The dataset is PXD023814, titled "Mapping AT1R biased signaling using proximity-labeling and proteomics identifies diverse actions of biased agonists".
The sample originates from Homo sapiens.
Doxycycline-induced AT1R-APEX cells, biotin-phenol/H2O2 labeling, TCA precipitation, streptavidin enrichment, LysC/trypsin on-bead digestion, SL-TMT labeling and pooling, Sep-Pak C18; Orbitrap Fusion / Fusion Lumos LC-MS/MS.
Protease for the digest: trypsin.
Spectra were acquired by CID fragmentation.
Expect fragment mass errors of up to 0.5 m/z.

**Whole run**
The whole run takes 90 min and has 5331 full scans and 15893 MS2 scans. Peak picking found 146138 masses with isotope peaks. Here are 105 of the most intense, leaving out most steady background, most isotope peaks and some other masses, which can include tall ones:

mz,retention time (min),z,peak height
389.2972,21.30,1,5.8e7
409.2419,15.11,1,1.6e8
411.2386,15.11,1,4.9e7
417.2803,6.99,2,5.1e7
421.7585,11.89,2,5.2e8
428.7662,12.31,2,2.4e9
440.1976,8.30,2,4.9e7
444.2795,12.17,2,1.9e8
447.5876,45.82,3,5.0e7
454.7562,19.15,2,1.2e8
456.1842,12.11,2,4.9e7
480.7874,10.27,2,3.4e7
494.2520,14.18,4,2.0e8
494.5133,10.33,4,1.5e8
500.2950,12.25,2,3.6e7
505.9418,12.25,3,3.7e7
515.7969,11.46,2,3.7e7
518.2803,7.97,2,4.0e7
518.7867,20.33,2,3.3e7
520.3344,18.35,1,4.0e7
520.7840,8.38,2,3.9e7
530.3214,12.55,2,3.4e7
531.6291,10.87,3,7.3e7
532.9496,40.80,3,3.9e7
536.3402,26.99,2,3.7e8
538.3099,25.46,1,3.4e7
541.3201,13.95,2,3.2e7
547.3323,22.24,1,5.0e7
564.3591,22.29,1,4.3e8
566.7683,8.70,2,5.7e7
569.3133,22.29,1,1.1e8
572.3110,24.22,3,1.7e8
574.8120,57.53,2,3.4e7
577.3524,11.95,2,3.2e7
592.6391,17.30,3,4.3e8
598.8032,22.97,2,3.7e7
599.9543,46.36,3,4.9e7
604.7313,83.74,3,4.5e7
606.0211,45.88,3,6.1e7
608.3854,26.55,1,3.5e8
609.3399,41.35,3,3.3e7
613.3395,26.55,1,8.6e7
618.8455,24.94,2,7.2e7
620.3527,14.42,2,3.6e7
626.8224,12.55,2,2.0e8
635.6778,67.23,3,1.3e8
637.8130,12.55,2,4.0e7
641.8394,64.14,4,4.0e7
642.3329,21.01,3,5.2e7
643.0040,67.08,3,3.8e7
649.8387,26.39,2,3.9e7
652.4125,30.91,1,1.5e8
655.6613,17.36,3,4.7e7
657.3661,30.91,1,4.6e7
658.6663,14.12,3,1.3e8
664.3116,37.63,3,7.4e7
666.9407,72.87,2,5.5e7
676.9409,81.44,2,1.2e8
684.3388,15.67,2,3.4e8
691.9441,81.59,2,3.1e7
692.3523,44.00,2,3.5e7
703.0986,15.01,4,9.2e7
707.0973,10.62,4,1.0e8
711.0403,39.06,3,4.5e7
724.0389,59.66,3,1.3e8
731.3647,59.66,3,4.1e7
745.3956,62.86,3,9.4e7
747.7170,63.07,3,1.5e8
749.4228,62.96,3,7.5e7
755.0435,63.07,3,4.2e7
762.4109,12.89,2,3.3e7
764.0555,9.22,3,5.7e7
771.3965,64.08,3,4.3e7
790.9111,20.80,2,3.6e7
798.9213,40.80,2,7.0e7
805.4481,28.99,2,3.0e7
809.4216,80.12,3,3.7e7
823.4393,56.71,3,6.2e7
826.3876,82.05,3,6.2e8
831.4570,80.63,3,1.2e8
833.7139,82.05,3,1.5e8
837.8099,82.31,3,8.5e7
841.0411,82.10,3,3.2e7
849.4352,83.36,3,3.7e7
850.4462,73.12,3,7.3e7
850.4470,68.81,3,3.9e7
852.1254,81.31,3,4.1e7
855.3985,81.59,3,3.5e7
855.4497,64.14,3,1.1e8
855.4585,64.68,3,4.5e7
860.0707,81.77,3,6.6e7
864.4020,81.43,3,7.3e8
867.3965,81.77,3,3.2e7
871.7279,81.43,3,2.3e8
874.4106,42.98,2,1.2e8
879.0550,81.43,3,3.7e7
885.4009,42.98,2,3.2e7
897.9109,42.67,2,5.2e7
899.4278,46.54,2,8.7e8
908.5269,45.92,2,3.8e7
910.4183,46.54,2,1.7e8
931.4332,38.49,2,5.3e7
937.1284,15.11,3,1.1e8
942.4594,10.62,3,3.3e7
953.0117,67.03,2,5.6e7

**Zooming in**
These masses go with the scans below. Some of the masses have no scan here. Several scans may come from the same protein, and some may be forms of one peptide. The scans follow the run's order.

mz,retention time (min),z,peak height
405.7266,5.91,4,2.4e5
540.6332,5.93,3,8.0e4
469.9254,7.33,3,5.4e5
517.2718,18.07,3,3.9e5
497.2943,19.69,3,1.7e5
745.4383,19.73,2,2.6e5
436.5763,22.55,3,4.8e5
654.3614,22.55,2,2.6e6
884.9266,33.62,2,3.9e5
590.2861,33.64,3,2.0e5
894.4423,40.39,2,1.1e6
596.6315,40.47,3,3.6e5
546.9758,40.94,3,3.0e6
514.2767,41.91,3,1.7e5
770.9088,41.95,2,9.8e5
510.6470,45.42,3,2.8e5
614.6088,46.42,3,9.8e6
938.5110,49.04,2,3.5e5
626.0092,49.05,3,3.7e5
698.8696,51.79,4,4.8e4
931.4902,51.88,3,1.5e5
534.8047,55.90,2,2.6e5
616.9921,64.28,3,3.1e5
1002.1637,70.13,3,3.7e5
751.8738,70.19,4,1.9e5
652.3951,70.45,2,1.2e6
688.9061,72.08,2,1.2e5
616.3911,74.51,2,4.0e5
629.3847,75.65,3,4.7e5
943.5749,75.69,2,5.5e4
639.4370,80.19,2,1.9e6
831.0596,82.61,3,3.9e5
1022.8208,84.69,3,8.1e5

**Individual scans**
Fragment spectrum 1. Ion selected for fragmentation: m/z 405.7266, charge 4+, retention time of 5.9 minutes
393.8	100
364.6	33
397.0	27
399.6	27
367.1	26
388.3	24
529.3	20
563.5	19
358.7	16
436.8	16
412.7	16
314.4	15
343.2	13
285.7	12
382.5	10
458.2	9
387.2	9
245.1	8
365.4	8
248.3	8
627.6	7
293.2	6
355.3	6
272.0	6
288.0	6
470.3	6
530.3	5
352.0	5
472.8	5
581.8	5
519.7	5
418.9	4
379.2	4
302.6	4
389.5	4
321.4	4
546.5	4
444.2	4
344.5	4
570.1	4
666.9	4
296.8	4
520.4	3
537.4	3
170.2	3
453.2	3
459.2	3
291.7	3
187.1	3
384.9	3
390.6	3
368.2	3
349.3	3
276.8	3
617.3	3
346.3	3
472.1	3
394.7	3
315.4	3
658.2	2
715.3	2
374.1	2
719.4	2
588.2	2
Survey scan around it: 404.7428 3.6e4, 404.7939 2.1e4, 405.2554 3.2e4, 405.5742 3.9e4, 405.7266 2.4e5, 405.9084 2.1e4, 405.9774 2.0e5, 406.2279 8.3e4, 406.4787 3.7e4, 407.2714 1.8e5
Ranking:
  [TMT6plex]-HQSVSHGEAAVIR | confident, 99%
Annotated peaks: y(3) +VIR at 387.2, y(4) +A at 458.2, y(5) +A at 529.3, y(7) +GE at 715.3, y(11)(2+) at 563.5, b(1) +[TMT6plex]-H at 367.1, b(8)(3+) at 364.6, b(9)(3+) +A at 388.3, b(10)(2+) +A at 617.3, b(1)+i at 368.2, y(4)+i at 459.2, y(5)+i at 530.3

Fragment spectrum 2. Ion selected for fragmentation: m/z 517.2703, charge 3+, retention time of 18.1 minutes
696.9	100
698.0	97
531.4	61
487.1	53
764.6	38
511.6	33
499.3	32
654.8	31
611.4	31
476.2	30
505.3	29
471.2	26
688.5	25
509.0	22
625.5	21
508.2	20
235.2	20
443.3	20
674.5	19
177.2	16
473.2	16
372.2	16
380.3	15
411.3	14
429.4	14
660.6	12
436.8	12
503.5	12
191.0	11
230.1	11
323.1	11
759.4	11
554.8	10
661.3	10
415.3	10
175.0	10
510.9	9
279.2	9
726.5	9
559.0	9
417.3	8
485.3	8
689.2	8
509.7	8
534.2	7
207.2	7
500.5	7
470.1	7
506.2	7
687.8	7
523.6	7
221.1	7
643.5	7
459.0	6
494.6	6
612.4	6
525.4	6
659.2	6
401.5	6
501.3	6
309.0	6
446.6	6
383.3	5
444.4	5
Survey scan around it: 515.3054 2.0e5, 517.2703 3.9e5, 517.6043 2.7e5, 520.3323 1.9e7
Ranking:
  [TMT6plex]-AAAPAPVSEAVC[Carbamidomethyl]R + a sodium ion in place of a proton (+21.982 Da) (site open) | tentative, 40%
Annotated peaks: y(1) +R at 175.0, y(4) +AVC[Carbamidomethyl] at 505.3, y(8)(2+) at 470.1, y(12)(2+) at 625.5, b(3) +[TMT6plex]-AAA at 443.3, b(5) +PA at 611.4, b(10)(2+) at 559.0, b(12)(2+) +VC[Carbamidomethyl] at 688.5, y(4)-H2O at 487.1, a(3) at 415.3, b(2) or y(6)(2+) at 372.2, p-H2O(3+) at 511.6, b(3)+i at 444.4, y(4)+i at 506.2, b(5)+i at 612.4

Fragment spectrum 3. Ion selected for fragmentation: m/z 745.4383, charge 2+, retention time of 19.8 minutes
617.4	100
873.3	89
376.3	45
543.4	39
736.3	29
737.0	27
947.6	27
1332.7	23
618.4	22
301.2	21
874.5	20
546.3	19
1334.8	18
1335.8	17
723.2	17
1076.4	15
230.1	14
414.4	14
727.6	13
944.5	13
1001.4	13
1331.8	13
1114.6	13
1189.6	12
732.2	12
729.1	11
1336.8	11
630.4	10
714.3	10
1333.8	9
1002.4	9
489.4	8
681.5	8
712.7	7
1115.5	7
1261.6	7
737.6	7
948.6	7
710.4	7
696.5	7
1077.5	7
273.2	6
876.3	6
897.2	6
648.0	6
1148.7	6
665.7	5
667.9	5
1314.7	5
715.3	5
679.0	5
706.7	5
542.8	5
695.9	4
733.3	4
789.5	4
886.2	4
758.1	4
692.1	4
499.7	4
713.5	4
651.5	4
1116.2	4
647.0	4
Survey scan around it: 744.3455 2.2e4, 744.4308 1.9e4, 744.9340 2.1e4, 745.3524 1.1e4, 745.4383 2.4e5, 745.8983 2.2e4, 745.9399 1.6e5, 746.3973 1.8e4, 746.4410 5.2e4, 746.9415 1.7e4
Ranking:
  [TMT6plex]-AIESQDAGIK[TMT6plex] | confident, 99%
Annotated peaks: y(1) +K[TMT6plex] at 376.3, y(2) +I at 489.4, y(3) +G at 546.3, y(4) +A at 617.4, y(5) +D at 732.2, y(7) +SQ at 947.6, y(8) +E at 1076.4, y(9) +I at 1189.6, b(1) +[TMT6plex]-A at 301.2, b(2) +I at 414.4, b(3) +E at 543.4, b(4) +S at 630.4, b(6) +QD at 873.3, b(7) +A at 944.5, b(8) +G at 1001.4, b(9) +I at 1114.6, y(5)-H2O at 714.3, a(1) at 273.2, p-H2O(2+) at 736.3, y(4)+i at 618.4, y(5)+i at 733.3, b(6)+i at 874.5, y(7)+i at 948.6, b(8)+i at 1002.4, y(8)+i at 1077.5, b(9)+i at 1115.5

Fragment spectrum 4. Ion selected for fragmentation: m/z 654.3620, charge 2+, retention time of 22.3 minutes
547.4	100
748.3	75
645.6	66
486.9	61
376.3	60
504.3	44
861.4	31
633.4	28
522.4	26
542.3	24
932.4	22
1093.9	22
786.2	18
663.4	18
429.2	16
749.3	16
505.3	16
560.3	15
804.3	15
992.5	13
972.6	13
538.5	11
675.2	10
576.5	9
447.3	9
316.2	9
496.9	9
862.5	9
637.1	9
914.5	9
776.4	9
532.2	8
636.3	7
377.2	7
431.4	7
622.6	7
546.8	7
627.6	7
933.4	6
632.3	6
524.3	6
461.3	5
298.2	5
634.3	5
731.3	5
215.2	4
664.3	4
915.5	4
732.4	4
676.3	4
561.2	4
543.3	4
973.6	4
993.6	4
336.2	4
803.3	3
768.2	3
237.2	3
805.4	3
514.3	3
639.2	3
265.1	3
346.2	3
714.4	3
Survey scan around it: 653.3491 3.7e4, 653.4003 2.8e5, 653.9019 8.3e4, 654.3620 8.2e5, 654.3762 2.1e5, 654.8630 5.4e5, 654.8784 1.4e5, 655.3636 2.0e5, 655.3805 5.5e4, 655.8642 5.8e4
Ranking:
  TITMLDEQK[TMT6plex] | confident, 99%
Annotated peaks: y(1) +K[TMT6plex] at 376.3, y(2) +Q at 504.3, y(3) +E at 633.4, y(4) +D at 748.3, y(5) +L at 861.4, y(5)(2+) at 431.4, y(6) +M at 992.5, y(6)(2+) at 496.9, y(7)(2+) +T at 547.4, b(2) +TI at 215.2, b(3) +T at 316.2, b(4) +M at 447.3, b(5) +L at 560.3, b(6) +D at 675.2, b(7) +E at 804.3, b(8) +Q at 932.4, y(4)-NH3 at 731.3, b(3)-H2O at 298.2, b(4)-H2O at 429.2, b(5)-H2O at 542.3, b(8)-H2O at 914.5, a(7) at 776.4, p-H2O(2+) at 645.6, y(1)+i at 377.2, y(2)+i at 505.3, b(5)-H2O+i at 543.3, b(5)+i at 561.2, y(3)+i at 634.3, b(6)+i at 676.3, y(4)+i at 749.3, b(7)+i at 805.4, y(5)+i at 862.5, b(8)+i at 933.4, y(6)+i at 993.6

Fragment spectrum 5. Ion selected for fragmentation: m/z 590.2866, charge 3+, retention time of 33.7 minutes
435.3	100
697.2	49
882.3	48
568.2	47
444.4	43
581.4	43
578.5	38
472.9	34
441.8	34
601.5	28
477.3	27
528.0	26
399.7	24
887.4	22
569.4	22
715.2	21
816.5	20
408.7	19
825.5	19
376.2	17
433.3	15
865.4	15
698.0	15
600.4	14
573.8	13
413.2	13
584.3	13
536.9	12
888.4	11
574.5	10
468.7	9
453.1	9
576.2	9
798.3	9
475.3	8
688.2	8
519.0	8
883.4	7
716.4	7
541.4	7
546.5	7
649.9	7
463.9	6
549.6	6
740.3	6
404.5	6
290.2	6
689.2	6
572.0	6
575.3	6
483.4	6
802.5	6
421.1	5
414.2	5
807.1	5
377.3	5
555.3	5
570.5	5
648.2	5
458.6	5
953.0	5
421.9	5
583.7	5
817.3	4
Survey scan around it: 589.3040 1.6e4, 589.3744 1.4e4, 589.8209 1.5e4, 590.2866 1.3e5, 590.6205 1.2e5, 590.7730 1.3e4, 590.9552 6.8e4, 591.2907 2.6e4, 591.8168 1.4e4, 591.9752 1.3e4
Ranking:
  [TMT6plex]-ALWDTAGQEDYDR | confident, 99%
Annotated peaks: y(2) +DR at 290.2, y(3) +Y at 453.1, y(4) +D at 568.2, y(5) +E at 697.2, y(6) +Q at 825.5, y(6)(2+) at 413.2, y(7) +G at 882.3, y(7)(2+) at 441.8, y(8)(2+) +A at 477.3, b(3) +[TMT6plex]-ALW at 600.4, b(4) +D at 715.2, b(5) +T at 816.5, b(6) +A at 887.4, b(6)(2+) at 444.4, b(7)(2+) +G at 472.9, b(8)(2+) +Q at 536.9, b(9)(2+) +E at 601.5, b(11)(2+) +DY at 740.3, b(6)-H2O(2+) at 435.3, y(9)(2+) or b(8)-H2O(2+) at 528.0, b(5)-H2O or b(12)(2+) at 798.3, p-H2O(3+) at 584.3, y(4)+i at 569.4, y(5)+i at 698.0, b(4)+i at 716.4, b(5)+i at 817.3, y(7)+i at 883.4, b(6)+i at 888.4

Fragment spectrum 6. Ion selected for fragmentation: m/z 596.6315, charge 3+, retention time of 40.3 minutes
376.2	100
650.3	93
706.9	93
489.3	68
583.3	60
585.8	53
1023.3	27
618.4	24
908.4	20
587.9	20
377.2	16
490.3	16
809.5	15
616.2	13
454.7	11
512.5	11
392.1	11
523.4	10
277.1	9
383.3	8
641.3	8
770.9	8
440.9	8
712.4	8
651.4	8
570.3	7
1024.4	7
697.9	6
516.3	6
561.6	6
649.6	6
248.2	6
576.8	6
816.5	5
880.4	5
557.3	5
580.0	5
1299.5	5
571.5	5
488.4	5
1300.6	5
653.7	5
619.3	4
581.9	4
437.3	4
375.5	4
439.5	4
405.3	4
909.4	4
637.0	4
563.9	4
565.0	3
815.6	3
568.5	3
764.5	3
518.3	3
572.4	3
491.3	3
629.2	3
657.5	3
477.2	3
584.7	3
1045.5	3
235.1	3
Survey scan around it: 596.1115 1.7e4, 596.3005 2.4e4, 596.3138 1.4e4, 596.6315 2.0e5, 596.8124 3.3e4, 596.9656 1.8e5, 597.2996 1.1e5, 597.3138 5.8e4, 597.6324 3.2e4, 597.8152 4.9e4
Ranking:
  [TMT6plex]-SC[Carbamidomethyl]C[Carbamidomethyl]GDVDFEIK[TMT6plex] | confident, 99%
Annotated peaks: y(1) +K[TMT6plex] at 376.2, y(2) +I at 489.3, y(3) +E at 618.4, y(4)(2+) +F at 383.3, y(5) +D at 880.4, y(5)(2+) at 440.9, b(2) +[TMT6plex]-SC[Carbamidomethyl] at 477.2, b(5) +C[Carbamidomethyl]GD at 809.5, b(6) +V at 908.4, b(6)(2+) at 454.7, b(7) +D at 1023.3, b(7)(2+) at 512.5, b(8)(2+) +F at 585.8, b(9) +E at 1299.5, b(9)(2+) at 650.3, b(10)(2+) +I at 706.9, b(9)-H2O(2+) at 641.3, y(1)+i at 377.2, y(3)+i at 619.3, b(6)+i at 909.4, b(7)+i at 1024.4, b(9)+i at 1300.6

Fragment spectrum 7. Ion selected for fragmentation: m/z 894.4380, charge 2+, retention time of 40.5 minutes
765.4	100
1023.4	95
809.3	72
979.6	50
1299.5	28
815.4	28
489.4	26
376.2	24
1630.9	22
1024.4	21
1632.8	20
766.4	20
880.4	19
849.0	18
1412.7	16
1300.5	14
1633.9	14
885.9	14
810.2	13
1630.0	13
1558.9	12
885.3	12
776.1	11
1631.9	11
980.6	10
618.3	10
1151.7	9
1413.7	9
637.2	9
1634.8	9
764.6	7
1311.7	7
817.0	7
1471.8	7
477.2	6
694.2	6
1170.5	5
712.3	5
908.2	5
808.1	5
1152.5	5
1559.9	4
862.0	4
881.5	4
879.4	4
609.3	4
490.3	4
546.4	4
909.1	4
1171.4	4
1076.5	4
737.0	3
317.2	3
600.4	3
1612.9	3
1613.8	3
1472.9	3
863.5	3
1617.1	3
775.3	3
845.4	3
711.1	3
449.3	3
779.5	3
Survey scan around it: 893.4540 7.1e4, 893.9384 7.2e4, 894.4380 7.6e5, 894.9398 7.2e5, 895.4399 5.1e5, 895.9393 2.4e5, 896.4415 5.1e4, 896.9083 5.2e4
Same neutral mass as scan 6, in a different charge state and at about the same time. The peaks in common include that scan's b(2), b(5), b(7), b(9), y(1), y(2), y(3) and y(5).
Ranking:
  [TMT6plex]-SC[Carbamidomethyl]C[Carbamidomethyl]GDVDFEIK[TMT6plex] | confident, 99%
Annotated peaks: y(1) +K[TMT6plex] at 376.2, y(2) +I at 489.4, y(3) +E at 618.3, y(4) +F at 765.4, y(5) +D at 880.4, y(6) +V at 979.6, y(8) +GD at 1151.7, y(9) +C[Carbamidomethyl] at 1311.7, b(1) +[TMT6plex]-S at 317.2, b(2) +C[Carbamidomethyl] at 477.2, b(3) +C[Carbamidomethyl] at 637.2, b(4) +G at 694.2, b(5) +D at 809.3, b(7) +VD at 1023.4, b(8) +F at 1170.5, b(9) +E at 1299.5, b(10) +I at 1412.7, y(3)-H2O at 600.4, y(5)-NH3 at 863.5, y(7)-H2O at 1076.5, a(2) at 449.3, a(3) at 609.3, p-H2O(2+) at 885.3, y(4)+i at 766.4, b(5)+i at 810.2, y(5)+i at 881.5, y(6)+i at 980.6, b(7)+i at 1024.4, b(8)+i at 1171.4, b(9)+i at 1300.5, b(10)+i at 1413.7

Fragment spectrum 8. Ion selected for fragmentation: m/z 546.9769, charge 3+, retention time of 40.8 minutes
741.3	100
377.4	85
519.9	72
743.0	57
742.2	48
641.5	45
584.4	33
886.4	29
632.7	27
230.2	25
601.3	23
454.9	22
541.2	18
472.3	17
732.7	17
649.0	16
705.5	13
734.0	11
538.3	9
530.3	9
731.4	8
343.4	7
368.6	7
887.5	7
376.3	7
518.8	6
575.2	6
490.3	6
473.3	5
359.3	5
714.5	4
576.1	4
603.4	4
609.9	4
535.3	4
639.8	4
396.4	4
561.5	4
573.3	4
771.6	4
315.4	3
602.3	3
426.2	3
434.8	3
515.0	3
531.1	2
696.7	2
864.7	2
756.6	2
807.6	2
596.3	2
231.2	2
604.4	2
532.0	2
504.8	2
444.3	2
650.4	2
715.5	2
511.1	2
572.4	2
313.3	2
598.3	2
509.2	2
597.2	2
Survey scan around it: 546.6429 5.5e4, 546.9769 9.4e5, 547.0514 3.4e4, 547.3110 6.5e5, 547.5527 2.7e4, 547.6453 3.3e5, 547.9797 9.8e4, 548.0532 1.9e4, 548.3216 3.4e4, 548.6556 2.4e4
Ranking:
  [TMT6plex]-IEEGLDQINK[TMT6plex] + a sodium ion in place of a proton (+21.982 Da) (site open) | fairly confident, 90%
Annotated peaks: y(1) +K[TMT6plex] at 376.3, y(2) +N at 490.3, y(3) +I at 603.4, y(4) +Q at 731.4, y(5)(2+) +D[Cation:Na] at 434.8, y(7)(2+) +GL at 519.9, y(8)(2+) +E at 584.4, y(9)(2+) +E at 649.0, b(1) +[TMT6plex]-I at 343.4, b(2) +E at 472.3, b(3) +E at 601.3, b(6)(2+) +GLD[Cation:Na] at 454.9, b(7)(2+) +Q at 518.8, b(9)(2+) +IN at 632.7, y(1)-NH3 at 359.3, y(4)-NH3 at 714.5, b(5)-H2O(2+) at 377.4, a(3) at 573.3, p-H2O(3+) at 541.2, b(3)+i at 602.3, y(3)+i at 604.4, y(4)-NH3+i at 715.5

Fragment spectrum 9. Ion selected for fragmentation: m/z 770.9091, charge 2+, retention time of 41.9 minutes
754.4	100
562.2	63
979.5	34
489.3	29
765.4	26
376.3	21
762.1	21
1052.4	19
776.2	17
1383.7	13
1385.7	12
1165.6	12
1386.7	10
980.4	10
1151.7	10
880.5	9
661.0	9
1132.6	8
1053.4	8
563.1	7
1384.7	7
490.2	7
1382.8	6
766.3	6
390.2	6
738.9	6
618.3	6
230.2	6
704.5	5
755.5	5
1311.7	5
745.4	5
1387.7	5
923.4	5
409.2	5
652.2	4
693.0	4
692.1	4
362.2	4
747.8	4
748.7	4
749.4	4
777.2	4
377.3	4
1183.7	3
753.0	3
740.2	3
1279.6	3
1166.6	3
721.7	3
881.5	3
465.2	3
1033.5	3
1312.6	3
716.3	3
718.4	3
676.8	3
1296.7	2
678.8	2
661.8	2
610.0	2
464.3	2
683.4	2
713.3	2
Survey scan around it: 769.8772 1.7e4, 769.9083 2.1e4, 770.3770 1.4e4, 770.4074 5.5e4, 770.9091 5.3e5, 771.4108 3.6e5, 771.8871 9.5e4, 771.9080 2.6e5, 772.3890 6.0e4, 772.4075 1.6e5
Compared with scan 7, this peptide measures about 247.06 Da lighter. Shared peaks include that scan's y(1), y(2), y(3), y(4), y(5), y(6) and y(8). Moved by the same mass: scan 7's b(3) to 390.2 (b(1) here), b(5) to 562.2 (b(3) here), b(7) to 776.2 (b(5) here), b(8) to 923.4 (b(6) here), b(9) to 1052.4 (b(7) here).
Ranking:
  [TMT6plex]-C[Carbamidomethyl]GDVDFEIK[TMT6plex] | confident, 99%
Annotated peaks: y(1) +K[TMT6plex] at 376.3, y(2) +I at 489.3, y(3) +E at 618.3, y(4) +F at 765.4, y(5) +D at 880.5, y(6) +V at 979.5, y(8) +GD at 1151.7, b(1) +[TMT6plex]-C[Carbamidomethyl] at 390.2, b(3) +GD at 562.2, b(5) +VD at 776.2, b(6) +F at 923.4, b(7) +E at 1052.4, b(8) +I at 1165.6, a(1) at 362.2, p-H2O(2+) at 762.1, y(1)+i at 377.3, b(3)+i at 563.1, y(4)+i at 766.3, b(5)+i at 777.2, y(5)+i at 881.5, y(6)+i at 980.4, b(7)+i at 1053.4, b(8)+i at 1166.6

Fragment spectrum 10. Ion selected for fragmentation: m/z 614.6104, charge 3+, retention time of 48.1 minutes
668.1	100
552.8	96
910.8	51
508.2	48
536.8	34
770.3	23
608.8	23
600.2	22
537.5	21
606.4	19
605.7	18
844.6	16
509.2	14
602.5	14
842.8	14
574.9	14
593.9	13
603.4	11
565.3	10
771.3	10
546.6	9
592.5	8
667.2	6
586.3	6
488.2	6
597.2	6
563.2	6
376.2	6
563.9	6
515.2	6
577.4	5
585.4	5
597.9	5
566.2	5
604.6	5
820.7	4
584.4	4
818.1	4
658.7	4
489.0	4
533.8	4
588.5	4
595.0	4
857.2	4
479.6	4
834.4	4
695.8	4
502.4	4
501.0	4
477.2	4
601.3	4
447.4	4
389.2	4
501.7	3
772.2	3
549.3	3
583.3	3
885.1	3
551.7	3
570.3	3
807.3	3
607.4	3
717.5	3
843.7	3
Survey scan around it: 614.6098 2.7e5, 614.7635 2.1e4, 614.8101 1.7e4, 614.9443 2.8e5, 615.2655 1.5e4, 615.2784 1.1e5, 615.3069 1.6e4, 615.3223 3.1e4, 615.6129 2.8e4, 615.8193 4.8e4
Ranking: unassigned

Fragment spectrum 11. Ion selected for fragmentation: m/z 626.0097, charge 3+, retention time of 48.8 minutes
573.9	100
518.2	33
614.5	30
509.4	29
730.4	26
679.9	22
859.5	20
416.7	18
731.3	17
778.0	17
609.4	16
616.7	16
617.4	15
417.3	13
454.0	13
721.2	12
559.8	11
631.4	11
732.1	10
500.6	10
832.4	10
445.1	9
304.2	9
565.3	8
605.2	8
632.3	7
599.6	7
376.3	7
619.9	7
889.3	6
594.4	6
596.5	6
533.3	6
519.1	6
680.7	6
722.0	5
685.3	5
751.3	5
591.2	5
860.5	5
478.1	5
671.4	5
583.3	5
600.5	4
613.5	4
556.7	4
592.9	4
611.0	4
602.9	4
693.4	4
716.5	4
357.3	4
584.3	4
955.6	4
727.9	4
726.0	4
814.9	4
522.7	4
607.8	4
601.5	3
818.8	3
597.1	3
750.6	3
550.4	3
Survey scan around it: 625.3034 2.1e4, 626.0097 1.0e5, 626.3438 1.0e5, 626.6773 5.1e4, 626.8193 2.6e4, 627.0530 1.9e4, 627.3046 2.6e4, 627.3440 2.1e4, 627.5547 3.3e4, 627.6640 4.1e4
Ranking:
  [TMT6plex]-IIDNM[Oxidation]GQEVITLER | confident, 99%
Annotated peaks: y(2) +ER at 304.2, y(3) +L at 417.3, y(4) +T at 518.2, y(5) +I at 631.4, y(6) +V at 730.4, y(7) +E at 859.5, y(9)(2+) +GQ at 522.7, b(4) at 685.3, b(5) +M[Oxidation] at 832.4, b(5)(2+) at 416.7, b(7)(2+) +GQ at 509.4, b(8)(2+) +E at 573.9, b(10)(2+) +VI at 679.9, b(9)-H2O(2+) at 614.5, b(12)-H2O(2+) at 778.0, y(4)+i at 519.1, y(7)+i at 860.5

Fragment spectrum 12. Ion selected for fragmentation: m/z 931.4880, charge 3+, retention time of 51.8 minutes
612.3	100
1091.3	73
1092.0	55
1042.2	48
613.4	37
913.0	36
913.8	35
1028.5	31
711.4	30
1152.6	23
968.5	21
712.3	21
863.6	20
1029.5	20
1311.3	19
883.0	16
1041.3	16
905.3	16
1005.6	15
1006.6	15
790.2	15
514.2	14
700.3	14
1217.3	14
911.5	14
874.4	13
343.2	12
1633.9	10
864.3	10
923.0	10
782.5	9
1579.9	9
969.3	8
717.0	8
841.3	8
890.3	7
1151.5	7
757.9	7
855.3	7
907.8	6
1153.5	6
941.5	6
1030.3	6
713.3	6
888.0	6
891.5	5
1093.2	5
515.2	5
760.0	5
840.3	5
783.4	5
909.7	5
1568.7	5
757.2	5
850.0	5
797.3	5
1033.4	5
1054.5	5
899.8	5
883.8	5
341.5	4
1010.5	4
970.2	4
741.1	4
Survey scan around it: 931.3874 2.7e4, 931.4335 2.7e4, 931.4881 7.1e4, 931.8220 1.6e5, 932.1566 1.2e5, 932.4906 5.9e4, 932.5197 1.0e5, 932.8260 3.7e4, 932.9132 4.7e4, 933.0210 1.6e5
Ranking:
  [TMT6plex]-NAVGEGPSSPPQEVFVGEAVPTAAPR | confident, 99%
Annotated peaks: y(3) +APR at 343.2, y(6) +PTA at 612.3, y(7) +V at 711.4, y(8) +A at 782.5, y(9) +E at 911.5, y(10) +G at 968.5, y(17)(2+) at 883.0, b(3) +[TMT6plex]-NAV at 514.2, b(5) +GE at 700.3, b(8) +GPS at 941.5, b(9) +S at 1028.5, b(14)(2+) at 790.2, b(15)(2+) +F at 863.6, b(16)(2+) +V at 913.0, b(19)(2+) +GEA at 1041.3, b(20)(2+) +V at 1091.3, b(9)-H2O at 1010.5, y(17)-NH3(2+) or y(17)-H2O(2+) at 874.4, y(6)+i at 613.4, y(8)+i at 783.4, y(10)+i at 969.3, b(9)+i at 1029.5

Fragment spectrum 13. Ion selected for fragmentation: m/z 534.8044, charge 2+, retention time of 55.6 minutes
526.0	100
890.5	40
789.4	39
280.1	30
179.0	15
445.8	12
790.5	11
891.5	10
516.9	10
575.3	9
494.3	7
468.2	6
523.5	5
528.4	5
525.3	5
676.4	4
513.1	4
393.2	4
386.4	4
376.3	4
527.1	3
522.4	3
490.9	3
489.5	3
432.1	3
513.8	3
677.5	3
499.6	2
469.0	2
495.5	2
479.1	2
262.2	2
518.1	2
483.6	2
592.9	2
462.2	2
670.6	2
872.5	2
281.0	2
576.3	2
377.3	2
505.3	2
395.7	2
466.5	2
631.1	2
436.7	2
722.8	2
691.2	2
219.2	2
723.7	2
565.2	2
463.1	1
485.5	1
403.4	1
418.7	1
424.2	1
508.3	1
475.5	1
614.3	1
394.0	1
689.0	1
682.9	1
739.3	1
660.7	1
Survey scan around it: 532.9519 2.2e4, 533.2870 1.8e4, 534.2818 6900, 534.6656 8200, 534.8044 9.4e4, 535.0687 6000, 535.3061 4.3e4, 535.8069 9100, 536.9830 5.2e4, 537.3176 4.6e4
Ranking:
  [TMT6plex]-VFVTLTC[Carbamidomethyl] | confident, 98%
Annotated peaks: y(1) +C[Carbamidomethyl] at 179.0, y(2) +T at 280.1, y(3) +L at 393.2, y(4) +T at 494.3, b(3) +[TMT6plex]-VFV at 575.3, b(4) +T at 676.4, b(5) +L at 789.4, b(6) +T at 890.5, p-H2O(2+) at 526.0, b(3)+i at 576.3, b(5)+i at 790.5, b(6)+i at 891.5

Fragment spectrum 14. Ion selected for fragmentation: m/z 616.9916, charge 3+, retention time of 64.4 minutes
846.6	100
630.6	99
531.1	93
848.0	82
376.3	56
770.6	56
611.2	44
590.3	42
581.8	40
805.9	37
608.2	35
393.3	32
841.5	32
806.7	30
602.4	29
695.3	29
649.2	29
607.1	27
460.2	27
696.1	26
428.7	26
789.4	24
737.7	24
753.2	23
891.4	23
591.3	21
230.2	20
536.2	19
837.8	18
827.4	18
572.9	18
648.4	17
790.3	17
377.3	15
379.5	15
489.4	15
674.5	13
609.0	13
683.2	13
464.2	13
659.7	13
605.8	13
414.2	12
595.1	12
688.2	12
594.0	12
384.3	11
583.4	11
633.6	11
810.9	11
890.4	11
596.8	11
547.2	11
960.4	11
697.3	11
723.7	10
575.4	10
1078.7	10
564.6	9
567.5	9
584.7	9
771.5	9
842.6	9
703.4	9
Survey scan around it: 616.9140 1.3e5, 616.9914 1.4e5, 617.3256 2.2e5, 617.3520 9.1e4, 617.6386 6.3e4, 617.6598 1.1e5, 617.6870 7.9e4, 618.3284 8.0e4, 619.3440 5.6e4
Ranking:
  [TMT6plex]-DDSIEGIYDTLK[TMT6plex] with a sodium ion in place of a proton (+21.982 Da) (unlocalised) | fairly confident, 90%
Annotated peaks: y(1) +K[TMT6plex] at 376.3, y(2) +L at 489.4, y(3) +T at 590.3, y(5) +YD[Cation:Na] at 890.4, y(7)(2+) +GI at 531.1, y(10)(2+) +SIE at 695.3, y(11)(2+) +D at 753.2, b(2) +[TMT6plex]-DD at 460.2, b(3) +S at 547.2, b(5) +IE at 789.4, b(9)(2+) at 630.6, p-H2O(3+) at 611.2, y(1)+i at 377.3, y(3)+i at 591.3

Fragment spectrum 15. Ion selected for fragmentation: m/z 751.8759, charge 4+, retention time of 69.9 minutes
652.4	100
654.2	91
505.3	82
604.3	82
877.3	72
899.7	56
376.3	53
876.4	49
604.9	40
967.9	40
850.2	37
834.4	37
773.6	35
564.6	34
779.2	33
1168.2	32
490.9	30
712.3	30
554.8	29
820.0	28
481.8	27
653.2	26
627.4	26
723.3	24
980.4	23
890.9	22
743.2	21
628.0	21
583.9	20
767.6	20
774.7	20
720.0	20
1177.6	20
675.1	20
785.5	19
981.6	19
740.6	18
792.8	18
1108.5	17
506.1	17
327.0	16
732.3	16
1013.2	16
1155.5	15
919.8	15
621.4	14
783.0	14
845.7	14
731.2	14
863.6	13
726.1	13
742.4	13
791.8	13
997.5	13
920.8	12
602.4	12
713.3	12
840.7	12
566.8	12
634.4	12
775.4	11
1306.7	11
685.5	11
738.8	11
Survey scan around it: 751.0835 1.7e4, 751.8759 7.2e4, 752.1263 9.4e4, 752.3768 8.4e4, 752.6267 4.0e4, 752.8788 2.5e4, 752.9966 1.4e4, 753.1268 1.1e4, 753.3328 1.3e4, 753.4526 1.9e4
Ranking:
  [TMT6plex]-GDYNDSVQVVDC[Carbamidomethyl]GLSLNDTAFEK[TMT6plex] | confident, 99%
Annotated peaks: y(1) +K[TMT6plex] at 376.3, y(2) +E at 505.3, y(3) +F at 652.4, y(4) +A at 723.3, y(8)(2+) at 583.9, y(9)(2+) +S at 627.4, y(11)(2+) +GL at 712.3, y(12)(2+) +C[Carbamidomethyl] at 792.8, y(13)(2+) +D at 850.2, y(14)(2+) +V at 899.7, y(16)(2+) +QV at 1013.2, b(7) at 980.4, b(8) +Q at 1108.5, b(10) +VV at 1306.7, b(13)(2+) +DC[Carbamidomethyl]G at 820.0, b(14)(2+) +L at 876.4, b(15)(2+) +S at 919.8, y(3)-H2O at 634.4, b(20)-H2O(2+) at 1168.2, y(2)+i at 506.1, y(3)+i at 653.2

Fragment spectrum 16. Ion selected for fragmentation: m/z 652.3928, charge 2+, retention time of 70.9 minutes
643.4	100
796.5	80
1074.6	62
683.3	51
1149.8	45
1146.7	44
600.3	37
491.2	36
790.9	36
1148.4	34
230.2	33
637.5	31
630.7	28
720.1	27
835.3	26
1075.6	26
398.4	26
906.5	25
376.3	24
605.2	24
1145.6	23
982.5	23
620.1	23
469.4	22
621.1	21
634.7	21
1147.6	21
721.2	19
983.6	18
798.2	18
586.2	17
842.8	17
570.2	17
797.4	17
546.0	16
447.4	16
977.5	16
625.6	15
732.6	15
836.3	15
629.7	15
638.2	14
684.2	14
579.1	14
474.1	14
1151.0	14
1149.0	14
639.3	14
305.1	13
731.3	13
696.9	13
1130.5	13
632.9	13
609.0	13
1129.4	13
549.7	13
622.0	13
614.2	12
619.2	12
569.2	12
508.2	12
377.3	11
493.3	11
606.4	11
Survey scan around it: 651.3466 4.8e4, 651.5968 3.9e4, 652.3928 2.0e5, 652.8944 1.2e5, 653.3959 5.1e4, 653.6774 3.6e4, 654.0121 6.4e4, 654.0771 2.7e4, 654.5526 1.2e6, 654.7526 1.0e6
Ranking:
  [TMT6plex]-PAATIIWFR | confident, 99%
Annotated peaks: y(3) +WFR at 508.2, y(6) +TII at 835.3, y(7) +A at 906.5, y(8) +A at 977.5, b(3) +[TMT6plex]-PAA at 469.4, b(4) +T at 570.2, b(5) +I at 683.3, b(6) +I at 796.5, b(7) +W at 982.5, b(8) +F at 1129.4, y(2)-NH3 at 305.1, y(3)-NH3 at 491.2, p-H2O(2+) at 643.4, b(5)+i at 684.2, b(6)+i at 797.4, y(6)+i at 836.3, b(7)+i at 983.6

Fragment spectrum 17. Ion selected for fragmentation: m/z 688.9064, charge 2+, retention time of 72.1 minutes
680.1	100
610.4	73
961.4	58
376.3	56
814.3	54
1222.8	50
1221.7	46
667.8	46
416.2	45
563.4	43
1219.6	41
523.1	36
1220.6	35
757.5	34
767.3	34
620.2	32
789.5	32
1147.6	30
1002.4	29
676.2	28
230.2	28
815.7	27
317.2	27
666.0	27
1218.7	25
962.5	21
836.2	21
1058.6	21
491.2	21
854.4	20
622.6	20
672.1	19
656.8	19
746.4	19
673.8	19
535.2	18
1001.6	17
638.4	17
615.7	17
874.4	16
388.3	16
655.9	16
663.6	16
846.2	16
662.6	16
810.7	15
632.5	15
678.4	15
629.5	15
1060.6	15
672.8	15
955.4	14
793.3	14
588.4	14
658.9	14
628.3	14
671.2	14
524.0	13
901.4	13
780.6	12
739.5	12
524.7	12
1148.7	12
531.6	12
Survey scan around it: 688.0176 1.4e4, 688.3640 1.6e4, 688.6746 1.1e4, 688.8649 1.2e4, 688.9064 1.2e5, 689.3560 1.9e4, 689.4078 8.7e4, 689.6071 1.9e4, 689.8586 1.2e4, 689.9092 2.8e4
Ranking:
  [TMT6plex]-SVFGFSFK[TMT6plex] | confident, 99%
Annotated peaks: y(1) +K[TMT6plex] at 376.3, y(2) +F at 523.1, y(3) +S at 610.4, y(4) +F at 757.5, y(5) +G at 814.3, y(6) +F at 961.4, y(7) +V at 1060.6, b(1) +[TMT6plex]-S at 317.2, b(2) +V at 416.2, b(3) +F at 563.4, b(4) +G at 620.2, b(5) +F at 767.3, b(6) +S at 854.4, b(7) +F at 1001.6, a(2) at 388.3, a(3) at 535.2, y(4)-H2O or a(5) at 739.5, p-H2O(2+) at 680.1, y(2)+i at 524.0, y(6)+i at 962.5

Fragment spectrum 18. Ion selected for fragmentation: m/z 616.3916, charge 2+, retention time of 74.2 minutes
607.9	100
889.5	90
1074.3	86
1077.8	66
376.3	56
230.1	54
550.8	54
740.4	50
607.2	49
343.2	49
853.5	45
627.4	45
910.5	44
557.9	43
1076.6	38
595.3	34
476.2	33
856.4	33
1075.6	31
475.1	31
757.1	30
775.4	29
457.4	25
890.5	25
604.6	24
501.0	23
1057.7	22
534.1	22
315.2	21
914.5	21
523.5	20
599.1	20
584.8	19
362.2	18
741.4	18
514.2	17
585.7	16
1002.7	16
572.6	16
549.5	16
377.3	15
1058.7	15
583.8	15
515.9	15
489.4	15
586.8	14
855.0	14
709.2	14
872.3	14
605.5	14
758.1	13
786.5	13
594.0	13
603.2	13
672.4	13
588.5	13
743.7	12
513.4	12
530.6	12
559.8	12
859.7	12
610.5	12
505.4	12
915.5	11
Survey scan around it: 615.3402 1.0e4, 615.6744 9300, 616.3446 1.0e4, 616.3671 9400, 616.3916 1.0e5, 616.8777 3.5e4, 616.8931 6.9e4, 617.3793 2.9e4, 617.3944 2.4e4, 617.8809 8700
Ranking:
  [TMT6plex]-INGILLGFR | confident, 99%
Annotated peaks: y(7) at 775.4, y(8) +N at 889.5, b(1) +[TMT6plex]-I at 343.2, b(2) +N at 457.4, b(3) +G at 514.2, b(4) +I at 627.4, b(5) +L at 740.4, b(6) +L at 853.5, b(7) +G at 910.5, b(8) +F at 1057.7, a(1) at 315.2, p-H2O(2+) at 607.2, b(5)+i at 741.4, y(8)+i at 890.5, b(8)+i at 1058.7

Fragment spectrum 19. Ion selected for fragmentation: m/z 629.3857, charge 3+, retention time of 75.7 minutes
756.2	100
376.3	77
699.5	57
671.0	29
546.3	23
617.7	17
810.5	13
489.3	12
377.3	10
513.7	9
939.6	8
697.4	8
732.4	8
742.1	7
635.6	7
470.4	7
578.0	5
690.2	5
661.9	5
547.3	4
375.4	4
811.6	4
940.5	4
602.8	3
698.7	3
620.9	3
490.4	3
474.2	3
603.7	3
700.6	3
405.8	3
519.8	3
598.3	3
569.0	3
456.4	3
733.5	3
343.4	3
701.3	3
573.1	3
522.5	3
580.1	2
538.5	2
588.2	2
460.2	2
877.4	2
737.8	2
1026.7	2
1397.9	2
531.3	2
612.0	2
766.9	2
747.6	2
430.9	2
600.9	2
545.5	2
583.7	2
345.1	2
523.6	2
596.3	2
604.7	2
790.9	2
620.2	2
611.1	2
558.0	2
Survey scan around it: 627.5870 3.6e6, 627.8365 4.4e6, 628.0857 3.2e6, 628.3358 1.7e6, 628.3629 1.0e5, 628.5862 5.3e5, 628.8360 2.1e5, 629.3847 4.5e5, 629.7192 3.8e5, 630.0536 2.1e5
Relative to scan 3, the neutral mass is about 396.27 Da heavier. Shared peaks include that scan's y(1), y(2), y(3) and y(5). Shifted by that mass: that scan's b(1) to 697.4 (b(5) here), b(2) to 810.5 (b(6) here), b(3) to 939.6 (b(7) here), b(4) to 1026.7 (b(8) here), b(8) to 1397.9 (b(12) here).
Ranking:
  [TMT6plex]-ILGLAIESQDAGIK[TMT6plex] | confident, 99%
Annotated peaks: y(1) +K[TMT6plex] at 376.3, y(2) +I at 489.3, y(3) +G at 546.3, y(5) +DA at 732.4, y(7)(2+) +SQ at 474.2, b(2) +[TMT6plex]-IL at 456.4, b(5) +GLA at 697.4, b(6) +I at 810.5, b(7) +E at 939.6, b(7)(2+) at 470.4, b(8) +S at 1026.7, b(8)(2+) at 513.7, b(9)(2+) +Q at 578.0, b(10)(2+) +D at 635.6, b(11)(2+) +A at 671.0, b(12) +G at 1397.9, b(12)(2+) at 699.5, b(13)(2+) +I at 756.2, b(11)-H2O(2+) at 661.9, y(1)+i at 377.3, y(2)+i at 490.4, y(3)+i at 547.3, y(5)+i at 733.5, b(6)+i at 811.6, b(7)+i at 940.5

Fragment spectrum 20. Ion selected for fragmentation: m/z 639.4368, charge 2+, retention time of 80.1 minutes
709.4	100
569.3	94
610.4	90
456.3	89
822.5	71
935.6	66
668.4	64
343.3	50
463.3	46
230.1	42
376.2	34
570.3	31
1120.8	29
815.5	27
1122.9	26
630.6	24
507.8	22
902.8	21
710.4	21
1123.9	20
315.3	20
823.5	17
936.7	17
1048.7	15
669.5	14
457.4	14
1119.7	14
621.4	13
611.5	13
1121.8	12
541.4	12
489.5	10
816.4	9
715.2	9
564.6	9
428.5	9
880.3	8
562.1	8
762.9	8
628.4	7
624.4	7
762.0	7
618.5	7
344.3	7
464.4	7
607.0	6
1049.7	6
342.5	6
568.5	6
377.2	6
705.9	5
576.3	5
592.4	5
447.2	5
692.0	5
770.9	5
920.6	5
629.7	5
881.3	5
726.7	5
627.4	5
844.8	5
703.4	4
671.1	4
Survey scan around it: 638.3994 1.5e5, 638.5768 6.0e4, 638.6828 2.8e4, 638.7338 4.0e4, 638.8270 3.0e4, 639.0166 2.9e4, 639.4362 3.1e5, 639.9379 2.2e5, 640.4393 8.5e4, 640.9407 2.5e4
Ranking:
  [TMT6plex]-LLIVFSK[TMT6plex] | confident, 98%
Annotated peaks: y(1) +K[TMT6plex] at 376.2, y(2) +S at 463.3, y(3) +F at 610.4, y(4) +V at 709.4, y(5) +I at 822.5, y(6) +L at 935.6, b(1) +[TMT6plex]-L at 343.3, b(2) +L at 456.3, b(3) +I at 569.3, b(4) +V at 668.4, b(5) +F at 815.5, y(3)-H2O at 592.4, a(1) at 315.3, a(3) at 541.4, p-H2O(2+) at 630.6, y(1)+i at 377.2, b(2)+i at 457.4, y(2)+i at 464.4, b(3)+i at 570.3, y(3)+i at 611.5, b(4)+i at 669.5, y(4)+i at 710.4, b(5)+i at 816.4, y(5)+i at 823.5, y(6)+i at 936.7

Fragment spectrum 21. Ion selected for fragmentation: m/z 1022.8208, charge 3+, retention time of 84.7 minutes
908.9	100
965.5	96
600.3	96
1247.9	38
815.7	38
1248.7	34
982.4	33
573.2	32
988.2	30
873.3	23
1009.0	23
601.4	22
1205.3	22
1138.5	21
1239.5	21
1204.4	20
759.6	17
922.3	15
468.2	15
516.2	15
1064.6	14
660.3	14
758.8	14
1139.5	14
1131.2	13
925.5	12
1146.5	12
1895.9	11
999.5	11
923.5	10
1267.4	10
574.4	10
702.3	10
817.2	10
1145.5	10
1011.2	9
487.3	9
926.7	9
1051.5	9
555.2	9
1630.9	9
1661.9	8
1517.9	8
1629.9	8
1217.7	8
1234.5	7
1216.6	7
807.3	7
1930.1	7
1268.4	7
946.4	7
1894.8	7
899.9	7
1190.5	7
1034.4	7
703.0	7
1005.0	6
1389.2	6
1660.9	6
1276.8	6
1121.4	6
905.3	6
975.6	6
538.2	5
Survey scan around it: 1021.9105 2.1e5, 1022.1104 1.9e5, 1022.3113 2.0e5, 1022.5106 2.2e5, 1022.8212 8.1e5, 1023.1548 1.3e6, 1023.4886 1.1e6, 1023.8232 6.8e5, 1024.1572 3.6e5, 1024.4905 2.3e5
Ranking:
  [TMT6plex]-EQLPPMSEDFLLDALSEDFSGPQNAS | fairly confident, 90%
Annotated peaks: y(5) at 516.2, y(6) +G at 573.2, y(7) +S at 660.3, y(8) +F at 807.3, y(9) +D at 922.3, y(10) +E at 1051.5, y(11) +S at 1138.5, b(2) +[TMT6plex]-EQ at 487.3, b(3) +L at 600.3, b(6) +PPM at 925.5, b(12) at 1629.9, b(13)(2+) +D at 873.3, b(14)(2+) +A at 908.9, b(19)(2+) at 1204.4, b(20)(2+) +S at 1247.9, y(6)-H2O at 555.2, y(9)-NH3 at 905.3, y(10)-NH3 at 1034.4, y(12)-NH3 at 1234.5, b(9)-NH3 at 1239.5, b(16)-H2O(2+) at 999.5, y(6)+i at 574.4, b(3)+i at 601.4, y(9)+i at 923.5, b(6)+i at 926.7, y(11)+i at 1139.5, b(12)+i at 1630.9

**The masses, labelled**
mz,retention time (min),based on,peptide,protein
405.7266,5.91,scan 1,[TMT6plex]-HQSVSHGEAAVIR,SDK2
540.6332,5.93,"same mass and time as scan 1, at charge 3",[TMT6plex]-HQSVSHGEAAVIR,SDK2
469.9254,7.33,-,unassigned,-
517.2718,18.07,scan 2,"[TMT6plex]-AAAPAPVSEAVC[Carbamidomethyl]R plus a sodium ion in place of a proton (+21.982 Da), site not determined (only a guess)","CAST, if the peptide is right"
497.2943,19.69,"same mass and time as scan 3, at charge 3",[TMT6plex]-AIESQDAGIK[TMT6plex],SNAP23
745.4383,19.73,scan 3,[TMT6plex]-AIESQDAGIK[TMT6plex],SNAP23
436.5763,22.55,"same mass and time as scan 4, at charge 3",TITMLDEQK[TMT6plex],SNAP23
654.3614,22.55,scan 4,TITMLDEQK[TMT6plex],SNAP23
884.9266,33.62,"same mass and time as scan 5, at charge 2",[TMT6plex]-ALWDTAGQEDYDR,RHOA (or a close relative)
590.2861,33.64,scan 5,[TMT6plex]-ALWDTAGQEDYDR,RHOA (or a close relative)
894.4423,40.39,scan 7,[TMT6plex]-SC[Carbamidomethyl]C[Carbamidomethyl]GDVDFEIK[TMT6plex],PLSCR1
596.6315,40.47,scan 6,[TMT6plex]-SC[Carbamidomethyl]C[Carbamidomethyl]GDVDFEIK[TMT6plex],PLSCR1
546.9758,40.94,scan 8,"[TMT6plex]-IEEGLDQINK[TMT6plex] plus a sodium ion in place of a proton (+21.982 Da), site not determined",SNAP23
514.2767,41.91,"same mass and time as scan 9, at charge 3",[TMT6plex]-C[Carbamidomethyl]GDVDFEIK[TMT6plex],PLSCR1
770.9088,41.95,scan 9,[TMT6plex]-C[Carbamidomethyl]GDVDFEIK[TMT6plex],PLSCR1
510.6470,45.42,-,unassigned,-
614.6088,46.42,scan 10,unassigned,-
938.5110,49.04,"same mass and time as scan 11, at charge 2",[TMT6plex]-IIDNM[Oxidation]GQEVITLER,PLSCR1
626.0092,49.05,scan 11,[TMT6plex]-IIDNM[Oxidation]GQEVITLER,PLSCR1
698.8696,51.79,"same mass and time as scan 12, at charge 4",[TMT6plex]-NAVGEGPSSPPQEVFVGEAVPTAAPR,SDK2
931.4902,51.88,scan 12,[TMT6plex]-NAVGEGPSSPPQEVFVGEAVPTAAPR,SDK2
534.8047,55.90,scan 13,[TMT6plex]-VFVTLTC[Carbamidomethyl],ARRB2
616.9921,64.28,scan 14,"[TMT6plex]-DDSIEGIYDTLK[TMT6plex] plus a sodium ion in place of a proton (+21.982 Da), site not determined",RRM1
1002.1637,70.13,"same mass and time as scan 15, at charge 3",[TMT6plex]-GDYNDSVQVVDC[Carbamidomethyl]GLSLNDTAFEK[TMT6plex],ADGRL2
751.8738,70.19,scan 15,[TMT6plex]-GDYNDSVQVVDC[Carbamidomethyl]GLSLNDTAFEK[TMT6plex],ADGRL2
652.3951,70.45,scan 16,[TMT6plex]-PAATIIWFR,KIRREL1
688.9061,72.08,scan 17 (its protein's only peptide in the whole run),[TMT6plex]-SVFGFSFK[TMT6plex],TARS1 (rests on one peptide)
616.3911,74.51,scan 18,[TMT6plex]-INGILLGFR,SDK2
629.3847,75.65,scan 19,[TMT6plex]-ILGLAIESQDAGIK[TMT6plex],SNAP23
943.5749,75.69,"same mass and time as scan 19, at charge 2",[TMT6plex]-ILGLAIESQDAGIK[TMT6plex],SNAP23
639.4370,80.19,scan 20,[TMT6plex]-LLIVFSK[TMT6plex],RHOA (or a close relative)
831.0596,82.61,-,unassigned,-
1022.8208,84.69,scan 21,[TMT6plex]-EQLPPMSEDFLLDALSEDFSGPQNAS,CAST

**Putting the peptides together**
- Scans 1, 12 and 18: 3 peptides of Protein sidekick-2 (SDK2, Q58EX2). These scans cover residues 121-133, 1530-1538 and 1603-1628 of its 2172 residues.
- Scans 3, 4, 8 and 19: 4 peptides of Synaptosomal-associated protein 23 (SNAP23, O00161). These scans cover residues 27-49 and 55-64 of its 211 residues.
- Scans 5 and 20: 2 peptides of Transforming protein RhoA (RHOA, P61586). These scans cover residues 21-27 and 56-68 of its 193 residues. Each could also come from a close relative.
- Scans 6, 7, 9 and 11: 3 peptides of Phospholipid scramblase 1 (PLSCR1, O15162). These scans cover residues 164-177 and 238-248 of its 318 residues.